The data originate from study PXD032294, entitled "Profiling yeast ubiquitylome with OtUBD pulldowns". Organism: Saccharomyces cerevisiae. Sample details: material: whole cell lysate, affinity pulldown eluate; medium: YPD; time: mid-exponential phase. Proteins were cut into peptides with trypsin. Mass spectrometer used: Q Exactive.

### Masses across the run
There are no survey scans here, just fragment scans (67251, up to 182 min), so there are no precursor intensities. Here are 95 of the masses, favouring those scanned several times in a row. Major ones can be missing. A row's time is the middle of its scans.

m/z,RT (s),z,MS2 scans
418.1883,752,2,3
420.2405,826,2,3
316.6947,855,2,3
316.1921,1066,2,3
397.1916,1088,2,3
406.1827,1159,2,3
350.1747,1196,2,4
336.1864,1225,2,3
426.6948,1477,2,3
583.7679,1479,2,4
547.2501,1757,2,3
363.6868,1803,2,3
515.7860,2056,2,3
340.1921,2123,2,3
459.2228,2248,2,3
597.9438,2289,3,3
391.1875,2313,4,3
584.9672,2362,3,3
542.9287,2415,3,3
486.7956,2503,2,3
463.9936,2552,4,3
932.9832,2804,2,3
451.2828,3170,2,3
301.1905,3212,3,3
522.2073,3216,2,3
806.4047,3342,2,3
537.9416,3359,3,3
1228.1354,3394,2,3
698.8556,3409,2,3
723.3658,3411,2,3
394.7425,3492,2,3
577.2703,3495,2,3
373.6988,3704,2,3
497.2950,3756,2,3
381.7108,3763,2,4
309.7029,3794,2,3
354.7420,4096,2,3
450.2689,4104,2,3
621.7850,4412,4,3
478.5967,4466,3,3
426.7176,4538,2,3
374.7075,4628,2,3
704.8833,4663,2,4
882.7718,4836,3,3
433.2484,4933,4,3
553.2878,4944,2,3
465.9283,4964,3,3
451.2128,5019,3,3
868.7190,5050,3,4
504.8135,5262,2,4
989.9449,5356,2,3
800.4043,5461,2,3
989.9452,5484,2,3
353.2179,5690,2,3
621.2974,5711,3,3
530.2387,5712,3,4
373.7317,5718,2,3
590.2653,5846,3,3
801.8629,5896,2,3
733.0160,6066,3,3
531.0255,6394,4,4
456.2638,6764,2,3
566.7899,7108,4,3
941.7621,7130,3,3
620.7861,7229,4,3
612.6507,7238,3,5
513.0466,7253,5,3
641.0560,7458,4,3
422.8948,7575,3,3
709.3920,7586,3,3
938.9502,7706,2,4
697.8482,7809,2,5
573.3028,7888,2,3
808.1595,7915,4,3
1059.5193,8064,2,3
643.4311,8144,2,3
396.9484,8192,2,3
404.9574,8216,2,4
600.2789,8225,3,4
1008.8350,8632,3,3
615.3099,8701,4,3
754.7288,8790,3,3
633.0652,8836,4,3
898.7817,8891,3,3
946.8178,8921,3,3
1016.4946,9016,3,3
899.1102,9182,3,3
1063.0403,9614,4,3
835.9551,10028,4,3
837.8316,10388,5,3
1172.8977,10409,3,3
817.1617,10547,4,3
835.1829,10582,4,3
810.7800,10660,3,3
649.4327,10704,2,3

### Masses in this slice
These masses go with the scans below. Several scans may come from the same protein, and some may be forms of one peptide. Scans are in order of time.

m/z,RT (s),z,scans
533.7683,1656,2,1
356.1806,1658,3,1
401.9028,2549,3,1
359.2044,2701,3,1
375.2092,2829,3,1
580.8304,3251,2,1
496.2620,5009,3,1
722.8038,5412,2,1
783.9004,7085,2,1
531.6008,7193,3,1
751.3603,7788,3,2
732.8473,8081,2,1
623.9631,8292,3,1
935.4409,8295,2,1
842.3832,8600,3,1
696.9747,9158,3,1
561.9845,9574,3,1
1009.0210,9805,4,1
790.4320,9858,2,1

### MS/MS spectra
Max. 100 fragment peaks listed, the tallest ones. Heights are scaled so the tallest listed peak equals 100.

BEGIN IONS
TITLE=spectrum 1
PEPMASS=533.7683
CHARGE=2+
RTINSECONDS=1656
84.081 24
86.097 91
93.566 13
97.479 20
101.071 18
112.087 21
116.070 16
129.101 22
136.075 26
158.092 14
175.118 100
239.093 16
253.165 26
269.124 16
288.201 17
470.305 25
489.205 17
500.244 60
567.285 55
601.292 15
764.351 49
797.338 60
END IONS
Likeliest peptide: LRDDTYQR (confidence 0.99)
Source protein: Protein AFG1 (AFG1, P32317)
Fragment ions: 175.118 y1 +R | 567.285 y4 +TYQ | 797.338 y6 +DD | 500.244 b4 | 601.292 b5 +T | 764.351 b6 +Y | 158.092 y1-NH3 | 253.165 b2-NH3 | 86.097 Imm-L/I | 101.071 Imm-Q | 112.087 Imm-R-NH3 | 136.075 Imm-Y

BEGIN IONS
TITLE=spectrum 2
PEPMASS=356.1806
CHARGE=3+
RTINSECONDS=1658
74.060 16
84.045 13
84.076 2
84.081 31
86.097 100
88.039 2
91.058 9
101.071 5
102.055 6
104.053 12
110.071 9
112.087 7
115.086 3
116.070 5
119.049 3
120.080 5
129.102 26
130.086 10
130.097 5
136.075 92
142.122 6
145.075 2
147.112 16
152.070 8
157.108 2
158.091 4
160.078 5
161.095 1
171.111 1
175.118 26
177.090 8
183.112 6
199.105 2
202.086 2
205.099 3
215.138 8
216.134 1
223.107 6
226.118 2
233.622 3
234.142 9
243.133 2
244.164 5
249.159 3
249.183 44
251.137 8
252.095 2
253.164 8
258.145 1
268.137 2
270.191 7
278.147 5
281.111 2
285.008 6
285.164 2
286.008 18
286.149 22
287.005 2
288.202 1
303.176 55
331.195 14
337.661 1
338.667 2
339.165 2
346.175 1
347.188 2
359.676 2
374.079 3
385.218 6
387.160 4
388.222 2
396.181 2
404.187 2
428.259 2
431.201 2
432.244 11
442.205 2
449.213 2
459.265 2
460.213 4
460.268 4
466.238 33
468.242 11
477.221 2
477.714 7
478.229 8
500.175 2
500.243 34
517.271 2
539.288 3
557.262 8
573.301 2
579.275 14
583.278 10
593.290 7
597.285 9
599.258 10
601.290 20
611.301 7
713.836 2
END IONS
Same neutral mass as scan 1, in a different charge state and at about the same time. Recurring here: that scan's b4, b5 and y1.
Likeliest peptide: LRDDTYQR (confidence 0.99)
Source protein: Protein AFG1 (AFG1, P32317)
Fragment ions: 175.118 y1 +R | 303.176 y2 +Q | 466.238 y3 +Y | 233.622 y3++ | 477.221 y7++ | 270.191 b2 +LR | 385.218 b3 +D | 500.243 b4 +D | 601.290 b5 +T | 157.108 y1-H2O | 158.091 y1-NH3 | 285.164 y2-H2O | 286.149 y2-NH3 | 449.213 y3-NH3 | 253.164 b2-NH3 | 583.278 b5-H2O | 387.160 int RDD | 74.060 Imm-T | 84.045 Imm-Q-NH3 | 86.097 Imm-L/I | 88.039 Imm-D | 101.071 Imm-Q | 112.087 Imm-R-NH3 | 136.075 Imm-Y

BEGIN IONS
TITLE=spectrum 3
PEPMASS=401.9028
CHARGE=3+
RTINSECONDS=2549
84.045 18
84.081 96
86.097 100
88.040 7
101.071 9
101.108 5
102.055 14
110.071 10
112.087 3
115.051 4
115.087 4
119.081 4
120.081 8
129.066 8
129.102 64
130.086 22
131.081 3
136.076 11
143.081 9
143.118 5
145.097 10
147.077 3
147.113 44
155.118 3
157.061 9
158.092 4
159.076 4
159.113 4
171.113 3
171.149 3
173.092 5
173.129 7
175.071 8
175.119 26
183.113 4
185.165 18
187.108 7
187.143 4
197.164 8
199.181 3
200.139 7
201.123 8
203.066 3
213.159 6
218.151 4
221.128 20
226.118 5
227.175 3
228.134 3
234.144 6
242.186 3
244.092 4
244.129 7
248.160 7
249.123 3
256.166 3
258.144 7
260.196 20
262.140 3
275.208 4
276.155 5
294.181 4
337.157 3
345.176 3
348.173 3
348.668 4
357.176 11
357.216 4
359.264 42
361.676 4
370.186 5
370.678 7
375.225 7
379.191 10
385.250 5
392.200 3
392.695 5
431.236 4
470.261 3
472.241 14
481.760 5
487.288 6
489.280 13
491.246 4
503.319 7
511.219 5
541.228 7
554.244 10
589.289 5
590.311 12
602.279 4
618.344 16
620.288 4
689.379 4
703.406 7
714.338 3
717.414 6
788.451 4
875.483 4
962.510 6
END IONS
Likeliest peptide: KISSAVDKLDK (confidence 0.99)
Source protein: Histidine--tRNA ligase, mitochondrial (HTS1, P07263)
Fragment ions: 147.113 y1 +K | 262.140 y2 +D | 375.225 y3 +L | 503.319 y4 +K | 618.344 y5 +D | 717.414 y6 +V | 788.451 y7 +A | 875.483 y8 +S | 962.510 y9 +S | 481.760 y9++ | 242.186 b2 +KI | 487.288 b5 +SSA | 129.102 y1-H2O | 130.086 y1-NH3 | 244.129 y2-H2O | 357.216 y3-H2O | 470.261 b5-NH3 | 101.108 a1 | 258.144 int SAV | 345.176 int SSAV | 472.241 int DKLD | 84.081 Imm-K-NH3 | 86.097 Imm-L/I | 88.040 Imm-D

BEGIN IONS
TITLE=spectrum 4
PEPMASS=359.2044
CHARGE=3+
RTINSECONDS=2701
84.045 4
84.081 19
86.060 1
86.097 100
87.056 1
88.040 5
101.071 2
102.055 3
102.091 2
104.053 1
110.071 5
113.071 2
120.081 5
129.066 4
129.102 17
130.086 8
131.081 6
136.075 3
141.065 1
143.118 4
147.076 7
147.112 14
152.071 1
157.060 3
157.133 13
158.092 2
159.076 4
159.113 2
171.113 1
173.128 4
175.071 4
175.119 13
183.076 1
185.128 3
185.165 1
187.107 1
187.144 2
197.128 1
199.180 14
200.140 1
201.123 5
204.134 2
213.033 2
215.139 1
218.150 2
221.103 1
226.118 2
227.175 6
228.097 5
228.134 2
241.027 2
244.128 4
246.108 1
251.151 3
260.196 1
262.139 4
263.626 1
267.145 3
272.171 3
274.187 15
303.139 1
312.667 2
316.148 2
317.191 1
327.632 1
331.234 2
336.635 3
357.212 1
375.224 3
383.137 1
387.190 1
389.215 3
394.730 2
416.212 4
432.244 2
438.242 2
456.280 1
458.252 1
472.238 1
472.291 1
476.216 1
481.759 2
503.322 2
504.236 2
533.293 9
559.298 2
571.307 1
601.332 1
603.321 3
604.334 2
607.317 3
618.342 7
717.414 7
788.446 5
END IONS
Relative to scan 3, the neutral mass is about 128.10 Da lighter. Recurring here: scan 3's y1, y2, y3, y4, y5, y6, y7 and y9++.
Likeliest peptide: ISSAVDKLDK (confidence 0.99)
Source protein: Histidine--tRNA ligase, mitochondrial (HTS1, P07263)
Fragment ions: 147.112 y1 +K | 262.139 y2 +D | 375.224 y3 +L | 503.322 y4 +K | 618.342 y5 +D | 717.414 y6 +V | 788.446 y7 +A | 394.730 y7++ | 438.242 y8++ +S | 481.759 y9++ +S | 201.123 b2 +IS | 458.252 b5 +SAV | 129.102 y1-H2O | 130.086 y1-NH3 | 244.128 y2-H2O | 357.212 y3-H2O | 173.128 a2 | 228.097 int SSA-H2O | 246.108 int SSA | 456.280 int VDKL | 472.238 int DKLD | 84.081 Imm-K-NH3 | 86.097 Imm-L/I | 88.040 Imm-D

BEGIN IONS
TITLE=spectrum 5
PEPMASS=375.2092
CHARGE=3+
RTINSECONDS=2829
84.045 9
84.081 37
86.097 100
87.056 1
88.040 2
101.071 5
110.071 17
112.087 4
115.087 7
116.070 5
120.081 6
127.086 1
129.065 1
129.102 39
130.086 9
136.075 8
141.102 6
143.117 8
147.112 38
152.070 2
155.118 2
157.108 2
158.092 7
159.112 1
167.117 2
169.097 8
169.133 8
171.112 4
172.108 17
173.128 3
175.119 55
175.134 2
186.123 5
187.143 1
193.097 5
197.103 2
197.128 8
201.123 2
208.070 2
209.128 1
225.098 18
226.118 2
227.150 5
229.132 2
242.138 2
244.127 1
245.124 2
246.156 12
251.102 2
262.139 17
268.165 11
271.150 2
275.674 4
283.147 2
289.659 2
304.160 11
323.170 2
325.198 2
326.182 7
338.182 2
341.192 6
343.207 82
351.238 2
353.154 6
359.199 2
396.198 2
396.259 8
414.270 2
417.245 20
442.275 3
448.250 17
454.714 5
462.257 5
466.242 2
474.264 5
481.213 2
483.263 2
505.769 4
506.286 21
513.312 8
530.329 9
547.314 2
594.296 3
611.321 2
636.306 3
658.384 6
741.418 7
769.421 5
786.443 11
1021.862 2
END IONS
Likeliest peptide: LSHQQLLER (confidence 0.90)
Source protein: Cullin-3 (CUL3, P53202)
Fragment ions: 175.119 y1 +R | 304.160 y2 +E | 417.245 y3 +L | 209.128 y3++ | 530.329 y4 +L | 658.384 y5 +Q | 786.443 y6 +Q | 462.257 y7++ +H | 505.769 y8++ +S | 201.123 b2 +LS | 338.182 b3 +H | 466.242 b4 +Q | 594.296 b5 +Q | 157.108 y1-H2O | 158.092 y1-NH3 | 769.421 y6-NH3 | 173.128 a2 | 353.154 int SHQ | 481.213 int SHQQ | 84.045 Imm-E-H2O | 86.097 Imm-L/I | 101.071 Imm-Q | 110.071 Imm-H | 112.087 Imm-R-NH3

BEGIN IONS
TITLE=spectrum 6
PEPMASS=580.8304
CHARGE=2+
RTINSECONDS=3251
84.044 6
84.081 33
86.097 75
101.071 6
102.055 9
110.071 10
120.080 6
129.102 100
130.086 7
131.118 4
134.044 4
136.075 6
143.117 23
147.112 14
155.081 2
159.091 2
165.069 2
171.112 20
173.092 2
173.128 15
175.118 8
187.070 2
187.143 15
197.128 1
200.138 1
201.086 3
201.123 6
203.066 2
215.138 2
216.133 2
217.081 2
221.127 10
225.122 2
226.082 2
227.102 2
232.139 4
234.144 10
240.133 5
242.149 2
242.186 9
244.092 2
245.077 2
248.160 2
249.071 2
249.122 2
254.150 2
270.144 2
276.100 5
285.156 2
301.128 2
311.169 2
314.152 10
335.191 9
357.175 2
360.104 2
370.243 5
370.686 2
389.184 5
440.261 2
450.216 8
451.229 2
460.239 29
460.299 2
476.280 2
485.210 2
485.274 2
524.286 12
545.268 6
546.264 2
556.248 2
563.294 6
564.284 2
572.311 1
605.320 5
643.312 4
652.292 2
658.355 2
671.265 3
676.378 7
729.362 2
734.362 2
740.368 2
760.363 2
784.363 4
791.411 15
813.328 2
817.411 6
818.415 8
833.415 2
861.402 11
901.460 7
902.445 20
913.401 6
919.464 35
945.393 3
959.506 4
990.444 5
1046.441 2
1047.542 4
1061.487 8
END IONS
Likeliest peptide: IKQDLLDSTK (confidence 0.99)
Source protein: Cullin-3 (CUL3, P53202)
Fragment ions: 147.112 y1 +K | 248.160 y2 +T | 335.191 y3 +S | 450.216 y4 +D | 563.294 y5 +L | 676.378 y6 +L | 791.411 y7 +D | 919.464 y8 +Q | 460.239 y8++ | 524.286 y9++ +K | 242.186 b2 +IK | 370.243 b3 +Q | 485.274 b4 +D | 129.102 y1-H2O | 130.086 y1-NH3 | 901.460 y8-H2O | 902.445 y8-NH3 | 451.229 y8-H2O++ | 572.311 parent-NH3++ | 357.175 int QDL | 84.044 Imm-Q-NH3 | 84.081 Imm-K-NH3 | 86.097 Imm-L/I | 101.071 Imm-Q

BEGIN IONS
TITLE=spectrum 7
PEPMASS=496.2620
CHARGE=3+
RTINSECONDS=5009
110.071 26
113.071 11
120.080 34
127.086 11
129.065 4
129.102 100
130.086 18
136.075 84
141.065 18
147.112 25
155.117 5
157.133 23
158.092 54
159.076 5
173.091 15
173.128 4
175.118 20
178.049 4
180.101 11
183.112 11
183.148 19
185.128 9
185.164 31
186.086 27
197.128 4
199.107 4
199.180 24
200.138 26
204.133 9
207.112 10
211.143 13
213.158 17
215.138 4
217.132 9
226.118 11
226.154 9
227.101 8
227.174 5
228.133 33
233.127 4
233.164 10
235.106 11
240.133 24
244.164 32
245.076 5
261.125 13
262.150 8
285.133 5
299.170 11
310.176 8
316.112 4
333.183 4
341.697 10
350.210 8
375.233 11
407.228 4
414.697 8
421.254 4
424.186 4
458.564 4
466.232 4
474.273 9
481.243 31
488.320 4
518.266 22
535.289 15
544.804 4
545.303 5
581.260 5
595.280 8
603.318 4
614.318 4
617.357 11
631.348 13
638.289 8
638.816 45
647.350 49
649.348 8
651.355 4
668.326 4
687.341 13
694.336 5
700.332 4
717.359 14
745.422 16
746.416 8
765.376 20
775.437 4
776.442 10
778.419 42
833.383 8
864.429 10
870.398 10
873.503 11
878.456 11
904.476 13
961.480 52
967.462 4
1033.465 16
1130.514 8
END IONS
Likeliest peptide: NAINIPFNEGNRK (confidence 0.99)
Source protein: Cullin-3 (CUL3, P53202)
Fragment ions: 147.112 y1 +K | 474.273 y4 +GNR | 603.318 y5 +E | 717.359 y6 +N | 864.429 y7 +F | 961.480 y8 +P | 481.243 y8++ | 651.355 y11++ +INI | 186.086 b2 +NA | 299.170 b3 +I | 129.102 y1-H2O | 130.086 y1-NH3 | 700.332 y6-NH3 | 158.092 a2 | 120.080 Imm-F

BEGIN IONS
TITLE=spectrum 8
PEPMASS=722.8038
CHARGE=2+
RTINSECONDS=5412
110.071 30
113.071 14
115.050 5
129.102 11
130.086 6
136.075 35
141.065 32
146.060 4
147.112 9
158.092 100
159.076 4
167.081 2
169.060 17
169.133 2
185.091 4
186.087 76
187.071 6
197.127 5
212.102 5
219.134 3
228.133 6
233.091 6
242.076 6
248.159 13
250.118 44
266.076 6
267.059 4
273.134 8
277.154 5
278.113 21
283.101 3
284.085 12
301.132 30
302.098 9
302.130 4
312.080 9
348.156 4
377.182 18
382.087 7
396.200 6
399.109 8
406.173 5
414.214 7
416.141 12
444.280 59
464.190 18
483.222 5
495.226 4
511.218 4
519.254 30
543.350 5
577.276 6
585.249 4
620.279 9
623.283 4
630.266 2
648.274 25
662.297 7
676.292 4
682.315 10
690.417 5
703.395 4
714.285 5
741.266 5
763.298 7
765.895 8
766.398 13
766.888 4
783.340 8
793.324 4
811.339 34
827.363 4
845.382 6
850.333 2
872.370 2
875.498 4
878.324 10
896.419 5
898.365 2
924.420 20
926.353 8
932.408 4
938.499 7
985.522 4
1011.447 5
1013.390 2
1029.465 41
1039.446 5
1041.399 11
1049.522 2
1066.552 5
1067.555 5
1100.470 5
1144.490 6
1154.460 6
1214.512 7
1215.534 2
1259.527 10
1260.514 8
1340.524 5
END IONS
Likeliest peptide: NADDPSYYHYLS (confidence 0.99)
Source protein: Cullin-3 (CUL3, P53202)
Fragment ions: 219.134 y2 +LS | 519.254 y4 +HY | 682.315 y5 +Y | 845.382 y6 +Y | 932.408 y7 +S | 1029.465 y8 +P | 1144.490 y9 +D | 1259.527 y10 +D | 630.266 y10++ | 186.087 b2 +NA | 416.141 b4 +DD | 763.298 b7 +PSY | 926.353 b8 +Y | 827.363 y6-H2O | 1011.447 y8-H2O | 169.060 b2-NH3 | 283.101 b3-H2O | 284.085 b3-NH3 | 399.109 b4-NH3 | 158.092 a2 | 714.285 parent-NH3++ | 302.098 int ADD | 348.156 int PSY | 414.214 int HYL | 464.190 int YYH | 511.218 int PSYY | 577.276 int YHYL | 648.274 int PSYYH | 811.339 int PSYYHY | 110.071 Imm-H | 136.075 Imm-Y

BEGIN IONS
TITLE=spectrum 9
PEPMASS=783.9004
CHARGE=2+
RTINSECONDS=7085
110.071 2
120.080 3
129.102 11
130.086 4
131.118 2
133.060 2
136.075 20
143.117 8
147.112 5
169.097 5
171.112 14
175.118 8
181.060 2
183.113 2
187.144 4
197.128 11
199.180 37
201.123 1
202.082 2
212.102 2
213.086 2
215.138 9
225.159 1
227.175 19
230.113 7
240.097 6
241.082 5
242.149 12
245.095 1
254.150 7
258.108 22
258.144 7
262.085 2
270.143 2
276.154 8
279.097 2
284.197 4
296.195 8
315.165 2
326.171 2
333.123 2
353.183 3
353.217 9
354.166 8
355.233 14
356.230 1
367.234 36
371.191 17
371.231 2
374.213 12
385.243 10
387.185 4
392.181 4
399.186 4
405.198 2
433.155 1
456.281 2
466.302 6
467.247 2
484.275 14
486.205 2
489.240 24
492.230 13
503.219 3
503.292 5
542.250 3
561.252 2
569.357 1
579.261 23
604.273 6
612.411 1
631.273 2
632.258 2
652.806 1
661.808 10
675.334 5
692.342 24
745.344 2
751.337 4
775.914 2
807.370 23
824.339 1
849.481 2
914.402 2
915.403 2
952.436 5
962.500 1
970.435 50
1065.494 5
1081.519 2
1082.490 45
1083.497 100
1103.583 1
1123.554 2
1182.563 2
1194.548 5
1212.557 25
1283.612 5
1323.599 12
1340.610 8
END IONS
Likeliest peptide: LLQEIYDLSSEEK (confidence 0.99)
Source protein: Cullin-3 (CUL3, P53202)
Fragment ions: 147.112 y1 +K | 276.154 y2 +E | 405.198 y3 +E | 492.230 y4 +S | 579.261 y5 +S | 692.342 y6 +L | 807.370 y7 +D | 970.435 y8 +Y | 1212.557 y10 +EI | 1340.610 y11 +Q | 227.175 b2 +LL | 355.233 b3 +Q | 484.275 b4 +E | 129.102 y1-H2O | 130.086 y1-NH3 | 258.144 y2-H2O | 387.185 y3-H2O | 561.252 y5-H2O | 1194.548 y10-H2O | 1323.599 y11-NH3 | 661.808 y11-H2O++ | 467.247 b4-NH3 | 199.180 a2 | 456.281 a4 | 353.183 int LQE-H2O | 371.191 int LQE | 392.181 int IYD | 433.155 int SSEE | 136.075 Imm-Y

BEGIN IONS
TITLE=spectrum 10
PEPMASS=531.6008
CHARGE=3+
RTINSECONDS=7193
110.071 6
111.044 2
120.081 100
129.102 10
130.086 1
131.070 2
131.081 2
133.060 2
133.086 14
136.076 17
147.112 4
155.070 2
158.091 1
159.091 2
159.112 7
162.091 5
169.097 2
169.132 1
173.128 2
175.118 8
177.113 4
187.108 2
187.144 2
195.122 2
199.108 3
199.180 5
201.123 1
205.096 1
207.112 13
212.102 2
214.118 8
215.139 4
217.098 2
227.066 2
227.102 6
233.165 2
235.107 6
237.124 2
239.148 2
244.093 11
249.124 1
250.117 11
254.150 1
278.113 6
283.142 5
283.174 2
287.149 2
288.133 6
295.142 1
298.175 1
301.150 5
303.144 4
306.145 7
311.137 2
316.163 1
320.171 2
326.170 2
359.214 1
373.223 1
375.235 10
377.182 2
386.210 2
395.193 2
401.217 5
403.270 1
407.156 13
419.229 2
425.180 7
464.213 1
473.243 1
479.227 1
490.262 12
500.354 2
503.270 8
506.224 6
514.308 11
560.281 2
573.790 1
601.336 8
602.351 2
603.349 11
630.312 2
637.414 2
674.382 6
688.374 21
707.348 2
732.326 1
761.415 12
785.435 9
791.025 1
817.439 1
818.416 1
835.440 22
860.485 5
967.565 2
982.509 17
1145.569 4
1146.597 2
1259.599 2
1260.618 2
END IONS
Likeliest peptide: FSVNYFFSSPNRK (confidence 0.99)
Source protein: Cullin-3 (CUL3, P53202)
Fragment ions: 147.112 y1 +K | 514.308 y4 +PNR | 601.336 y5 +S | 688.374 y6 +S | 835.440 y7 +F | 982.509 y8 +F | 1145.569 y9 +Y | 630.312 y10++ +N | 235.107 b2 +FS | 129.102 y1-H2O | 130.086 y1-NH3 | 818.416 y7-NH3 | 217.098 b2-H2O | 316.163 b3-H2O | 207.112 a2 | 159.112 int SV-CO | 169.097 int SV-H2O | 187.108 int SV | 212.102 int PN | 214.118 int VN | 250.117 int NY-CO | 278.113 int NY | 283.142 int YF-CO | 295.142 int FF | 301.150 int SVN | 311.137 int YF | 377.182 int VNY | 425.180 int NYF | 464.213 int SVNY | 120.081 Imm-F | 136.076 Imm-Y

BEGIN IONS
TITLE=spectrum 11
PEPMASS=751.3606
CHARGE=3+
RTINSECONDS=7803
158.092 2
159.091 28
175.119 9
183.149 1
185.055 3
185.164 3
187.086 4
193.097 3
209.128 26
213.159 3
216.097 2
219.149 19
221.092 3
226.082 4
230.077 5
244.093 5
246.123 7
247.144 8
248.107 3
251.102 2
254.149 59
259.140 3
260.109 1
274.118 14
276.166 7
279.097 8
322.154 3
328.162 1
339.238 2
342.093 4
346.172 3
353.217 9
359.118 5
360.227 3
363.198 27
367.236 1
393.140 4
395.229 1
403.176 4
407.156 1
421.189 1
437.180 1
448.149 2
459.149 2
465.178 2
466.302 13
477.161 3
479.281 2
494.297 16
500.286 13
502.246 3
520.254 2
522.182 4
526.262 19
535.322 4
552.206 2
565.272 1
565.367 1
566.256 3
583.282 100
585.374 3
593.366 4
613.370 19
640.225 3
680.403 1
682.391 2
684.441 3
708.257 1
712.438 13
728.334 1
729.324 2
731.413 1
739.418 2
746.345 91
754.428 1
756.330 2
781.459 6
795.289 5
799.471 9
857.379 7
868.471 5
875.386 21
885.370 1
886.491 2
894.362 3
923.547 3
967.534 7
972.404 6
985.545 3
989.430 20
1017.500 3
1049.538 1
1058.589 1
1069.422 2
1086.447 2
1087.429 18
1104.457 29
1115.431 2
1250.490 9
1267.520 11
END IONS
Likeliest peptide: no peptide assigned

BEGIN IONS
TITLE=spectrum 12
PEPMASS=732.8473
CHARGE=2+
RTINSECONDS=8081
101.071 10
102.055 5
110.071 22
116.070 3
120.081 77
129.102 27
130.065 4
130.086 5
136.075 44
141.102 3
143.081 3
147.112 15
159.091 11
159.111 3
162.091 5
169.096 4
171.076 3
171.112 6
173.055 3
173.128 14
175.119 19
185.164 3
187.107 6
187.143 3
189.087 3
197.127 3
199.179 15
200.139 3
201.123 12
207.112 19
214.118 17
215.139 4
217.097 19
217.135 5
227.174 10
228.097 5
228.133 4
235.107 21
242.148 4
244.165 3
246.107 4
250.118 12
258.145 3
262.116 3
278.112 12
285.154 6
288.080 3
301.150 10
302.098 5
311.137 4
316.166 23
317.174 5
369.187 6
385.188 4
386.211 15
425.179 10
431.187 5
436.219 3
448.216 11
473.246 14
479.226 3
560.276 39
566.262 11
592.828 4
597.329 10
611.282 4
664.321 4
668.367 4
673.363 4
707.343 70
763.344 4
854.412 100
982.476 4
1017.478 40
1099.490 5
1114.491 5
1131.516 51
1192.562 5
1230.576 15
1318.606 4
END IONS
Against scan 10, the neutral mass is about 128.10 Da lighter. Recurring here: that scan's b2. Moved by the same mass: scan 10's y4 to 386.211 (y3 here), y5 to 473.246 (y4 here), y6 to 560.276 (y5 here), y7 to 707.343 (y6 here), y8 to 854.412 (y7 here).
Likeliest peptide: FSVNYFFSSPNR (confidence 0.99)
Source protein: Cullin-3 (CUL3, P53202)
Fragment ions: 175.119 y1 +R | 386.211 y3 +PN | 473.246 y4 +S | 560.276 y5 +S | 707.343 y6 +F | 854.412 y7 +F | 1017.478 y8 +Y | 1131.516 y9 +N | 566.262 y9++ | 1230.576 y10 +V | 235.107 b2 +FS | 448.216 b4 +VN | 611.282 b5 +Y | 369.187 y3-NH3 | 1114.491 y9-NH3 | 217.097 b2-H2O | 316.166 b3-H2O | 431.187 b4-NH3 | 207.112 a2 | 159.111 int SV-CO | 169.096 int SV-H2O | 187.107 int SV | 214.118 int VN | 250.118 int NY-CO | 278.112 int NY | 301.150 int SVN | 311.137 int YF | 425.179 int NYF | 120.081 Imm-F | 136.075 Imm-Y

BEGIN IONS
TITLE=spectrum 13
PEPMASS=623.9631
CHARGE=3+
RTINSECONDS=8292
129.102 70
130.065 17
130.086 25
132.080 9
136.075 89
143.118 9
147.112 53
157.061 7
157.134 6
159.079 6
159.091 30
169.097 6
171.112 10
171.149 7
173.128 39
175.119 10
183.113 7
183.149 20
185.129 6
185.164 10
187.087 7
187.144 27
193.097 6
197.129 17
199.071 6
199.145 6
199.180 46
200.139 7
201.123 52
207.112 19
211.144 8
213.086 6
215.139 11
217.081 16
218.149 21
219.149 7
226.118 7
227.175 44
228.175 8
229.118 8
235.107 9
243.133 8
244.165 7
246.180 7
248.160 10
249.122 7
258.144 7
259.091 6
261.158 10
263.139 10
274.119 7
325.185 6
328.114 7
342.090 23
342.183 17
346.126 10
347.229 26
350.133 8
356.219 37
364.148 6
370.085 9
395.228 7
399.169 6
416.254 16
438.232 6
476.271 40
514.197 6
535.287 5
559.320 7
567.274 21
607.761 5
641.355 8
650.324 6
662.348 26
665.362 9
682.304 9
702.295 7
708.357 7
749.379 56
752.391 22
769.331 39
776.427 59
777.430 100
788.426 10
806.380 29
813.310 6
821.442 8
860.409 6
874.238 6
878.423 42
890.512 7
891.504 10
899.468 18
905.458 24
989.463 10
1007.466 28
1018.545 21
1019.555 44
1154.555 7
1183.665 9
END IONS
Likeliest peptide: LGLSEESFEESWETVK (confidence 0.99)
Source protein: Cullin-3 (CUL3, P53202)
Fragment ions: 147.112 y1 +K | 246.180 y2 +V | 347.229 y3 +T | 476.271 y4 +E | 662.348 y5 +W | 749.379 y6 +S | 878.423 y7 +E | 1007.466 y8 +E | 171.112 b2 +LG | 129.102 y1-H2O | 130.086 y1-NH3 | 860.409 y7-H2O | 989.463 y8-H2O | 143.118 a2 | 258.144 int GLS | 328.114 int SEE-H2O | 346.126 int SEE | 364.148 int ESF | 159.091 Imm-W

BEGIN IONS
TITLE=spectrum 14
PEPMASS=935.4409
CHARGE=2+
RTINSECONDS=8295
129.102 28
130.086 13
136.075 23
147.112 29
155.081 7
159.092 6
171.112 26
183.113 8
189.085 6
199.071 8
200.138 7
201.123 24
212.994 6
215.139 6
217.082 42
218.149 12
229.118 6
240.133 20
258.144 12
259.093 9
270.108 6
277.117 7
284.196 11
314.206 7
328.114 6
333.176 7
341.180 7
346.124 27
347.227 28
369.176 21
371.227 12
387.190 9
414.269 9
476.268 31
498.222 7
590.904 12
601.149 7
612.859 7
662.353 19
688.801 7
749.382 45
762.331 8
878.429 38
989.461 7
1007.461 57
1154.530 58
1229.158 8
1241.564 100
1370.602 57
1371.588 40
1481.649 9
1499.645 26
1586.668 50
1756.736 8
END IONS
The same neutral mass as scan 13, at another charge and at about the same time. Shared peaks include that scan's b2, y1, y3, y4, y5, y6, y7 and y8.
Likeliest peptide: LGLSEESFEESWETVK (confidence 0.99)
Source protein: Cullin-3 (CUL3, P53202)
Fragment ions: 147.112 y1 +K | 347.227 y3 +TV | 476.268 y4 +E | 662.353 y5 +W | 749.382 y6 +S | 878.429 y7 +E | 1007.461 y8 +E | 1154.530 y9 +F | 1241.564 y10 +S | 1370.602 y11 +E | 1499.645 y12 +E | 1586.668 y13 +S | 171.112 b2 +LG | 284.196 b3 +L | 371.227 b4 +S | 129.102 y1-H2O | 130.086 y1-NH3 | 989.461 y8-H2O | 183.113 int LS-H2O | 189.085 int SE-CO | 199.071 int SE-H2O | 201.123 int LS | 217.082 int SE | 240.133 int GLS-H2O | 258.144 int GLS | 259.093 int EE | 277.117 int FE | 328.114 int SEE-H2O | 346.124 int SEE | 159.092 Imm-W

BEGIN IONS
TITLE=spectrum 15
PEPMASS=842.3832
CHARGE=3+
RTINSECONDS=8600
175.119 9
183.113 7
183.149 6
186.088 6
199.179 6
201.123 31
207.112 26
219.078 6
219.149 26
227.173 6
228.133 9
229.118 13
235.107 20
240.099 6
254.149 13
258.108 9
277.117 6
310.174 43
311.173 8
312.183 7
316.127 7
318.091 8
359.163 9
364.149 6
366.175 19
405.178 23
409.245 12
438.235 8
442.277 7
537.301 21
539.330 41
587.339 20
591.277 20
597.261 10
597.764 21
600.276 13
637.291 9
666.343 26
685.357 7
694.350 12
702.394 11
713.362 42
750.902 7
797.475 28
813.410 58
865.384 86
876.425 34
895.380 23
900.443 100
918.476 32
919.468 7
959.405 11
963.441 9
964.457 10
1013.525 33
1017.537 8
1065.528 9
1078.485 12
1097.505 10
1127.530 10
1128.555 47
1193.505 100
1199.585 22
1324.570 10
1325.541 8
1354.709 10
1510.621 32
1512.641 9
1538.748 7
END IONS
Likeliest peptide: YAIDHIYSDDMADLSFEQVYK selected as M+2 (confidence 0.99)
Source protein: Cullin-3 (CUL3, P53202)
Fragment ions: 310.174 y2 +YK | 409.245 y3 +V | 537.301 y4 +Q | 666.343 y5 +E | 813.410 y6 +F | 900.443 y7 +S | 1013.525 y8 +L | 1128.555 y9 +D | 1199.585 y10 +A | 235.107 b2 +YA | 600.276 b5 +IDH | 713.362 b6 +I | 876.425 b7 +Y | 963.441 b8 +S | 1078.485 b9 +D | 1193.505 b10 +D | 597.261 b10++ | 1510.621 b13 +MAD | 207.112 a2 | 183.113 int LS-H2O | 201.123 int LS | 228.133 int QV | 229.118 int ID | 240.099 int EQ-H2O | 258.108 int EQ | 277.117 int FE | 318.091 int SDD | 364.149 int SFE | 366.175 int IDH | 405.178 int FEQ | 597.764 b10++ 13C

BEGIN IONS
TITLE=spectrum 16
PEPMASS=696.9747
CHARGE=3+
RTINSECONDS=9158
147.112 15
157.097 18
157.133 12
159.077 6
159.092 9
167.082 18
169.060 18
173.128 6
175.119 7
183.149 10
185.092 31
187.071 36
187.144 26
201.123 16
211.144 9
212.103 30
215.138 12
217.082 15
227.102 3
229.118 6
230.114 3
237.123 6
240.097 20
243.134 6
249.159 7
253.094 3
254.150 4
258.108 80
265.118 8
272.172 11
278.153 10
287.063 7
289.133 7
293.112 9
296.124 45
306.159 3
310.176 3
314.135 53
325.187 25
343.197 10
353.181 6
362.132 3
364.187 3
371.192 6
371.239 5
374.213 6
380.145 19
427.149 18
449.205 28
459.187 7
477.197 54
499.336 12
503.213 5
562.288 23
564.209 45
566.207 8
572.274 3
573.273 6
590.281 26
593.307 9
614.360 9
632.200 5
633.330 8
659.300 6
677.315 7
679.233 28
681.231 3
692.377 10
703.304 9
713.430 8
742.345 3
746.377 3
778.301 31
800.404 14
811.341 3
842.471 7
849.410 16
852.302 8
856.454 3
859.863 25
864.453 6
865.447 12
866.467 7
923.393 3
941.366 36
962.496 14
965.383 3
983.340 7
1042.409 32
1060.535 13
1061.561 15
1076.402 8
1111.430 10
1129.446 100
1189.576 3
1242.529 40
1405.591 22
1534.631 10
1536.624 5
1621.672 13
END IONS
Likeliest peptide: EGALPSEYLSTYVDHC[Methylthio]MK (confidence 0.99)
Source protein: Cullin-3 (CUL3, P53202)
Fragment ions: 147.112 y1 +K | 278.153 y2 +M | 427.149 y3 +C[Methylthio] | 564.209 y4 +H | 679.233 y5 +D | 778.301 y6 +V | 941.366 y7 +Y | 1042.409 y8 +T | 1129.446 y9 +S | 1242.529 y10 +L | 1405.591 y11 +Y | 703.304 y11++ | 1534.631 y12 +E | 1621.672 y13 +S | 811.341 y13++ | 859.863 y14++ +P | 187.071 b2 +EG | 258.108 b3 +A | 371.192 b4 +L | 1111.430 y9-H2O | 169.060 b2-H2O | 240.097 b3-H2O | 353.181 b4-H2O | 159.077 a2 | 230.114 a3 | 343.197 a4 | 157.097 int PS-CO | 167.082 int PS-H2O | 173.128 int LS-CO | 183.149 int LP-CO | 185.092 int PS | 201.123 int LS | 211.144 int LP | 217.082 int SE | 237.123 int TY-CO | 253.094 int DH | 265.118 int TY | 287.063 int HC[Methylthio] | 293.112 int EY | 296.124 int PSE-H2O | 314.135 int PSE | 362.132 int SEY-H2O | 364.187 int YLS | 380.145 int SEY | 477.197 int PSEY | 590.281 int PSEYL | 677.315 int PSEYLS

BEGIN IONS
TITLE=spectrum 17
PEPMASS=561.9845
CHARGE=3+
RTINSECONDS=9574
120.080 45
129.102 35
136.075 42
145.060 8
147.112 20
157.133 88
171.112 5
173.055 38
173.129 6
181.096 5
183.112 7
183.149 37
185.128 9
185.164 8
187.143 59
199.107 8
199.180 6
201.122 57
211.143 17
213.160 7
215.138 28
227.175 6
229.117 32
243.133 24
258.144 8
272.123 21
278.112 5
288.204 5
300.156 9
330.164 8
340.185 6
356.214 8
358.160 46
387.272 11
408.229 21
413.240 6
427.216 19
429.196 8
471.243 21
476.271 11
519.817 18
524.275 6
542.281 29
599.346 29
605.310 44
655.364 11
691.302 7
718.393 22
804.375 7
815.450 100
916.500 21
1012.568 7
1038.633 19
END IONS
Likeliest peptide: AIDIELLTPIESLEK (confidence 0.99)
Source protein: Cullin-3 (CUL3, P53202)
Fragment ions: 147.112 y1 +K | 476.271 y4 +SLE | 605.310 y5 +E | 718.393 y6 +I | 815.450 y7 +P | 408.229 y7++ | 916.500 y8 +T | 185.128 b2 +AI | 300.156 b3 +D | 413.240 b4 +I | 542.281 b5 +E | 655.364 b6 +L | 129.102 y1-H2O | 258.144 y2-H2O | 524.275 b5-H2O | 157.133 a2 | 330.164 int IES | 340.185 int PIE | 358.160 int DIE | 427.216 int PIES | 471.243 int IDIE

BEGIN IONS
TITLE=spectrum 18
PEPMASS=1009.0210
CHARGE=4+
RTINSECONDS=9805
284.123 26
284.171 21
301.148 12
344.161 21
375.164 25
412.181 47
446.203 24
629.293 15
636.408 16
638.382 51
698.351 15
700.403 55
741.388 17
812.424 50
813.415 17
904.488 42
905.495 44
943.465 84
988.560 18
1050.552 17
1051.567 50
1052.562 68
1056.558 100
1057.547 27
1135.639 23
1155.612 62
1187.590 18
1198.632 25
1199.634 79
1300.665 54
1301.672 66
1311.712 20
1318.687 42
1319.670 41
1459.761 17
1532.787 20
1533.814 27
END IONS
Likeliest peptide: LSPYNAVALDKPIQDISYDPAVQTLYVLMADQTIHK selected as M+2 (confidence 0.30) or LSPYN[Deamidated]AVALDKPIQDISYDPAVQTLYVLMADQTIHK selected as M+1 (confidence 0.30) or LSPYNAVALDKPIQDISYDPAVQ[Deamidated]TLYVLMADQTIHK selected as M+1 (confidence 0.20) or LSPYNAVALDKPIQ[Deamidated]DISYDPAVQTLYVLMADQTIHK selected as M+1 (confidence 0.10)
The 1 Da shift has two readings: isotope or deamidation.
Source protein: E3 ubiquitin-protein ligase linker protein MMS1 (MMS1, Q06211)
Fragment ions under the best match: 284.171 y2 +HK | 741.388 y6 | 812.424 y7 +A | 943.465 y8 +M | 1056.558 y9 +L | 1155.612 y10 +V | 1318.687 y11 +Y | 1532.787 y13 +TL | 813.415 b15++ | 1300.665 b24++ | 1301.672 y11-NH3 | 629.293 b6-NH3 | 904.488 b17-H2O++ | 284.123 int DPA | 375.164 int PYN | 446.203 int PYNA

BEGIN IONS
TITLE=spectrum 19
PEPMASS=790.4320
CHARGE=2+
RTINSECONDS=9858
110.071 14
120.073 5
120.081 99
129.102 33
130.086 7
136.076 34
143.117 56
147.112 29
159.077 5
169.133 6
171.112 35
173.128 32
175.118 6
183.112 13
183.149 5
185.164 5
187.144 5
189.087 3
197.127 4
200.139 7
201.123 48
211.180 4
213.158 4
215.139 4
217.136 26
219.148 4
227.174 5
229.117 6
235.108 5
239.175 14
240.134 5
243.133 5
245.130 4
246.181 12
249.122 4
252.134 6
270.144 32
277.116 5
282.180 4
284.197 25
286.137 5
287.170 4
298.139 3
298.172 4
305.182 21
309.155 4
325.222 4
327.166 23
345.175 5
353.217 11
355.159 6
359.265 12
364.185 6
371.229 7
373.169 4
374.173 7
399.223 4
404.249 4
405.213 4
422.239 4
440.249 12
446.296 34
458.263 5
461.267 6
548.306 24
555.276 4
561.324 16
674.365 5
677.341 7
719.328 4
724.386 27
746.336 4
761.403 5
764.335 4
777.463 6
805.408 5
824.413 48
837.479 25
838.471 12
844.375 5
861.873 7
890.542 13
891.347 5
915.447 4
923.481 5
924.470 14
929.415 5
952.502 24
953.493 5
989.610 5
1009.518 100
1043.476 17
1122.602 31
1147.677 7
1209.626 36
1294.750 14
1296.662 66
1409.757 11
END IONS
Likeliest peptide: GIISSLGDLYDSLVK (confidence 0.99)
Source protein: Protein AFG1 (AFG1, P32317)
Fragment ions: 147.112 y1 +K | 246.181 y2 +V | 359.265 y3 +L | 446.296 y4 +S | 561.324 y5 +D | 724.386 y6 +Y | 837.479 y7 +L | 952.502 y8 +D | 1009.518 y9 +G | 1122.602 y10 +L | 1209.626 y11 +S | 1296.662 y12 +S | 1409.757 y13 +I | 171.112 b2 +GI | 284.197 b3 +I | 371.229 b4 +S | 458.263 b5 +S | 129.102 y1-H2O | 130.086 y1-NH3 | 353.217 b4-H2O | 440.249 b5-H2O | 838.471 b9-H2O | 143.117 a2 | 173.128 int IS-CO | 183.112 int IS-H2O | 185.164 int LV-CO | 201.123 int IS | 213.158 int LV | 227.174 int II | 229.117 int DL | 286.137 int LGD | 345.175 int SSLG | 373.169 int SLGD | 399.223 int LGDL | 136.076 Imm-Y

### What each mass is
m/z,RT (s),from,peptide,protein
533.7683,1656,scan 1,LRDDTYQR,AFG1
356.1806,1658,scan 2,LRDDTYQR,AFG1
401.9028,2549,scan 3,KISSAVDKLDK,HTS1
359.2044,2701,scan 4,ISSAVDKLDK,HTS1
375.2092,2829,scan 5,LSHQQLLER,CUL3
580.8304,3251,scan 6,IKQDLLDSTK,CUL3
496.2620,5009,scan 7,NAINIPFNEGNRK,CUL3
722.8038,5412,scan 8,NADDPSYYHYLS,CUL3
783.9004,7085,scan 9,LLQEIYDLSSEEK,CUL3
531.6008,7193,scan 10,FSVNYFFSSPNRK,CUL3
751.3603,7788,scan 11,not assigned,-
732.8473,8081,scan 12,FSVNYFFSSPNR,CUL3
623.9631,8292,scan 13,LGLSEESFEESWETVK,CUL3
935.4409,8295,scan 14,LGLSEESFEESWETVK,CUL3
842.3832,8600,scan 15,YAIDHIYSDDMADLSFEQVYK selected as M+2,CUL3
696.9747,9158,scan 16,EGALPSEYLSTYVDHC[Methylthio]MK,CUL3
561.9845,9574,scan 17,AIDIELLTPIESLEK,CUL3
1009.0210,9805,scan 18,LSPYNAVALDKPIQDISYDPAVQTLYVLMADQTIHK selected as M+2 (uncertain),MMS1
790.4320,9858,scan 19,GIISSLGDLYDSLVK,AFG1

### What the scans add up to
- Scans 1, 2 and 19: 2 peptides of Protein AFG1 (AFG1, P32317). These scans cover residues 49-71 of its 509 residues.
- Scans 3 and 4: 2 peptides of Histidine--tRNA ligase, mitochondrial (HTS1, P07263). These scans cover residues 232-242 of its 546 residues.
- Scans 5, 6, 7, 8, 9, 10, 12, 13, 14, 15, 16 and 17: 11 peptides of Cullin-3 (CUL3, P53202). These scans cover residues 15-51, 214-228, 284-296, 312-324, 380-397, 409-418, 632-644, 693-701 and 733-744 of its 744 residues.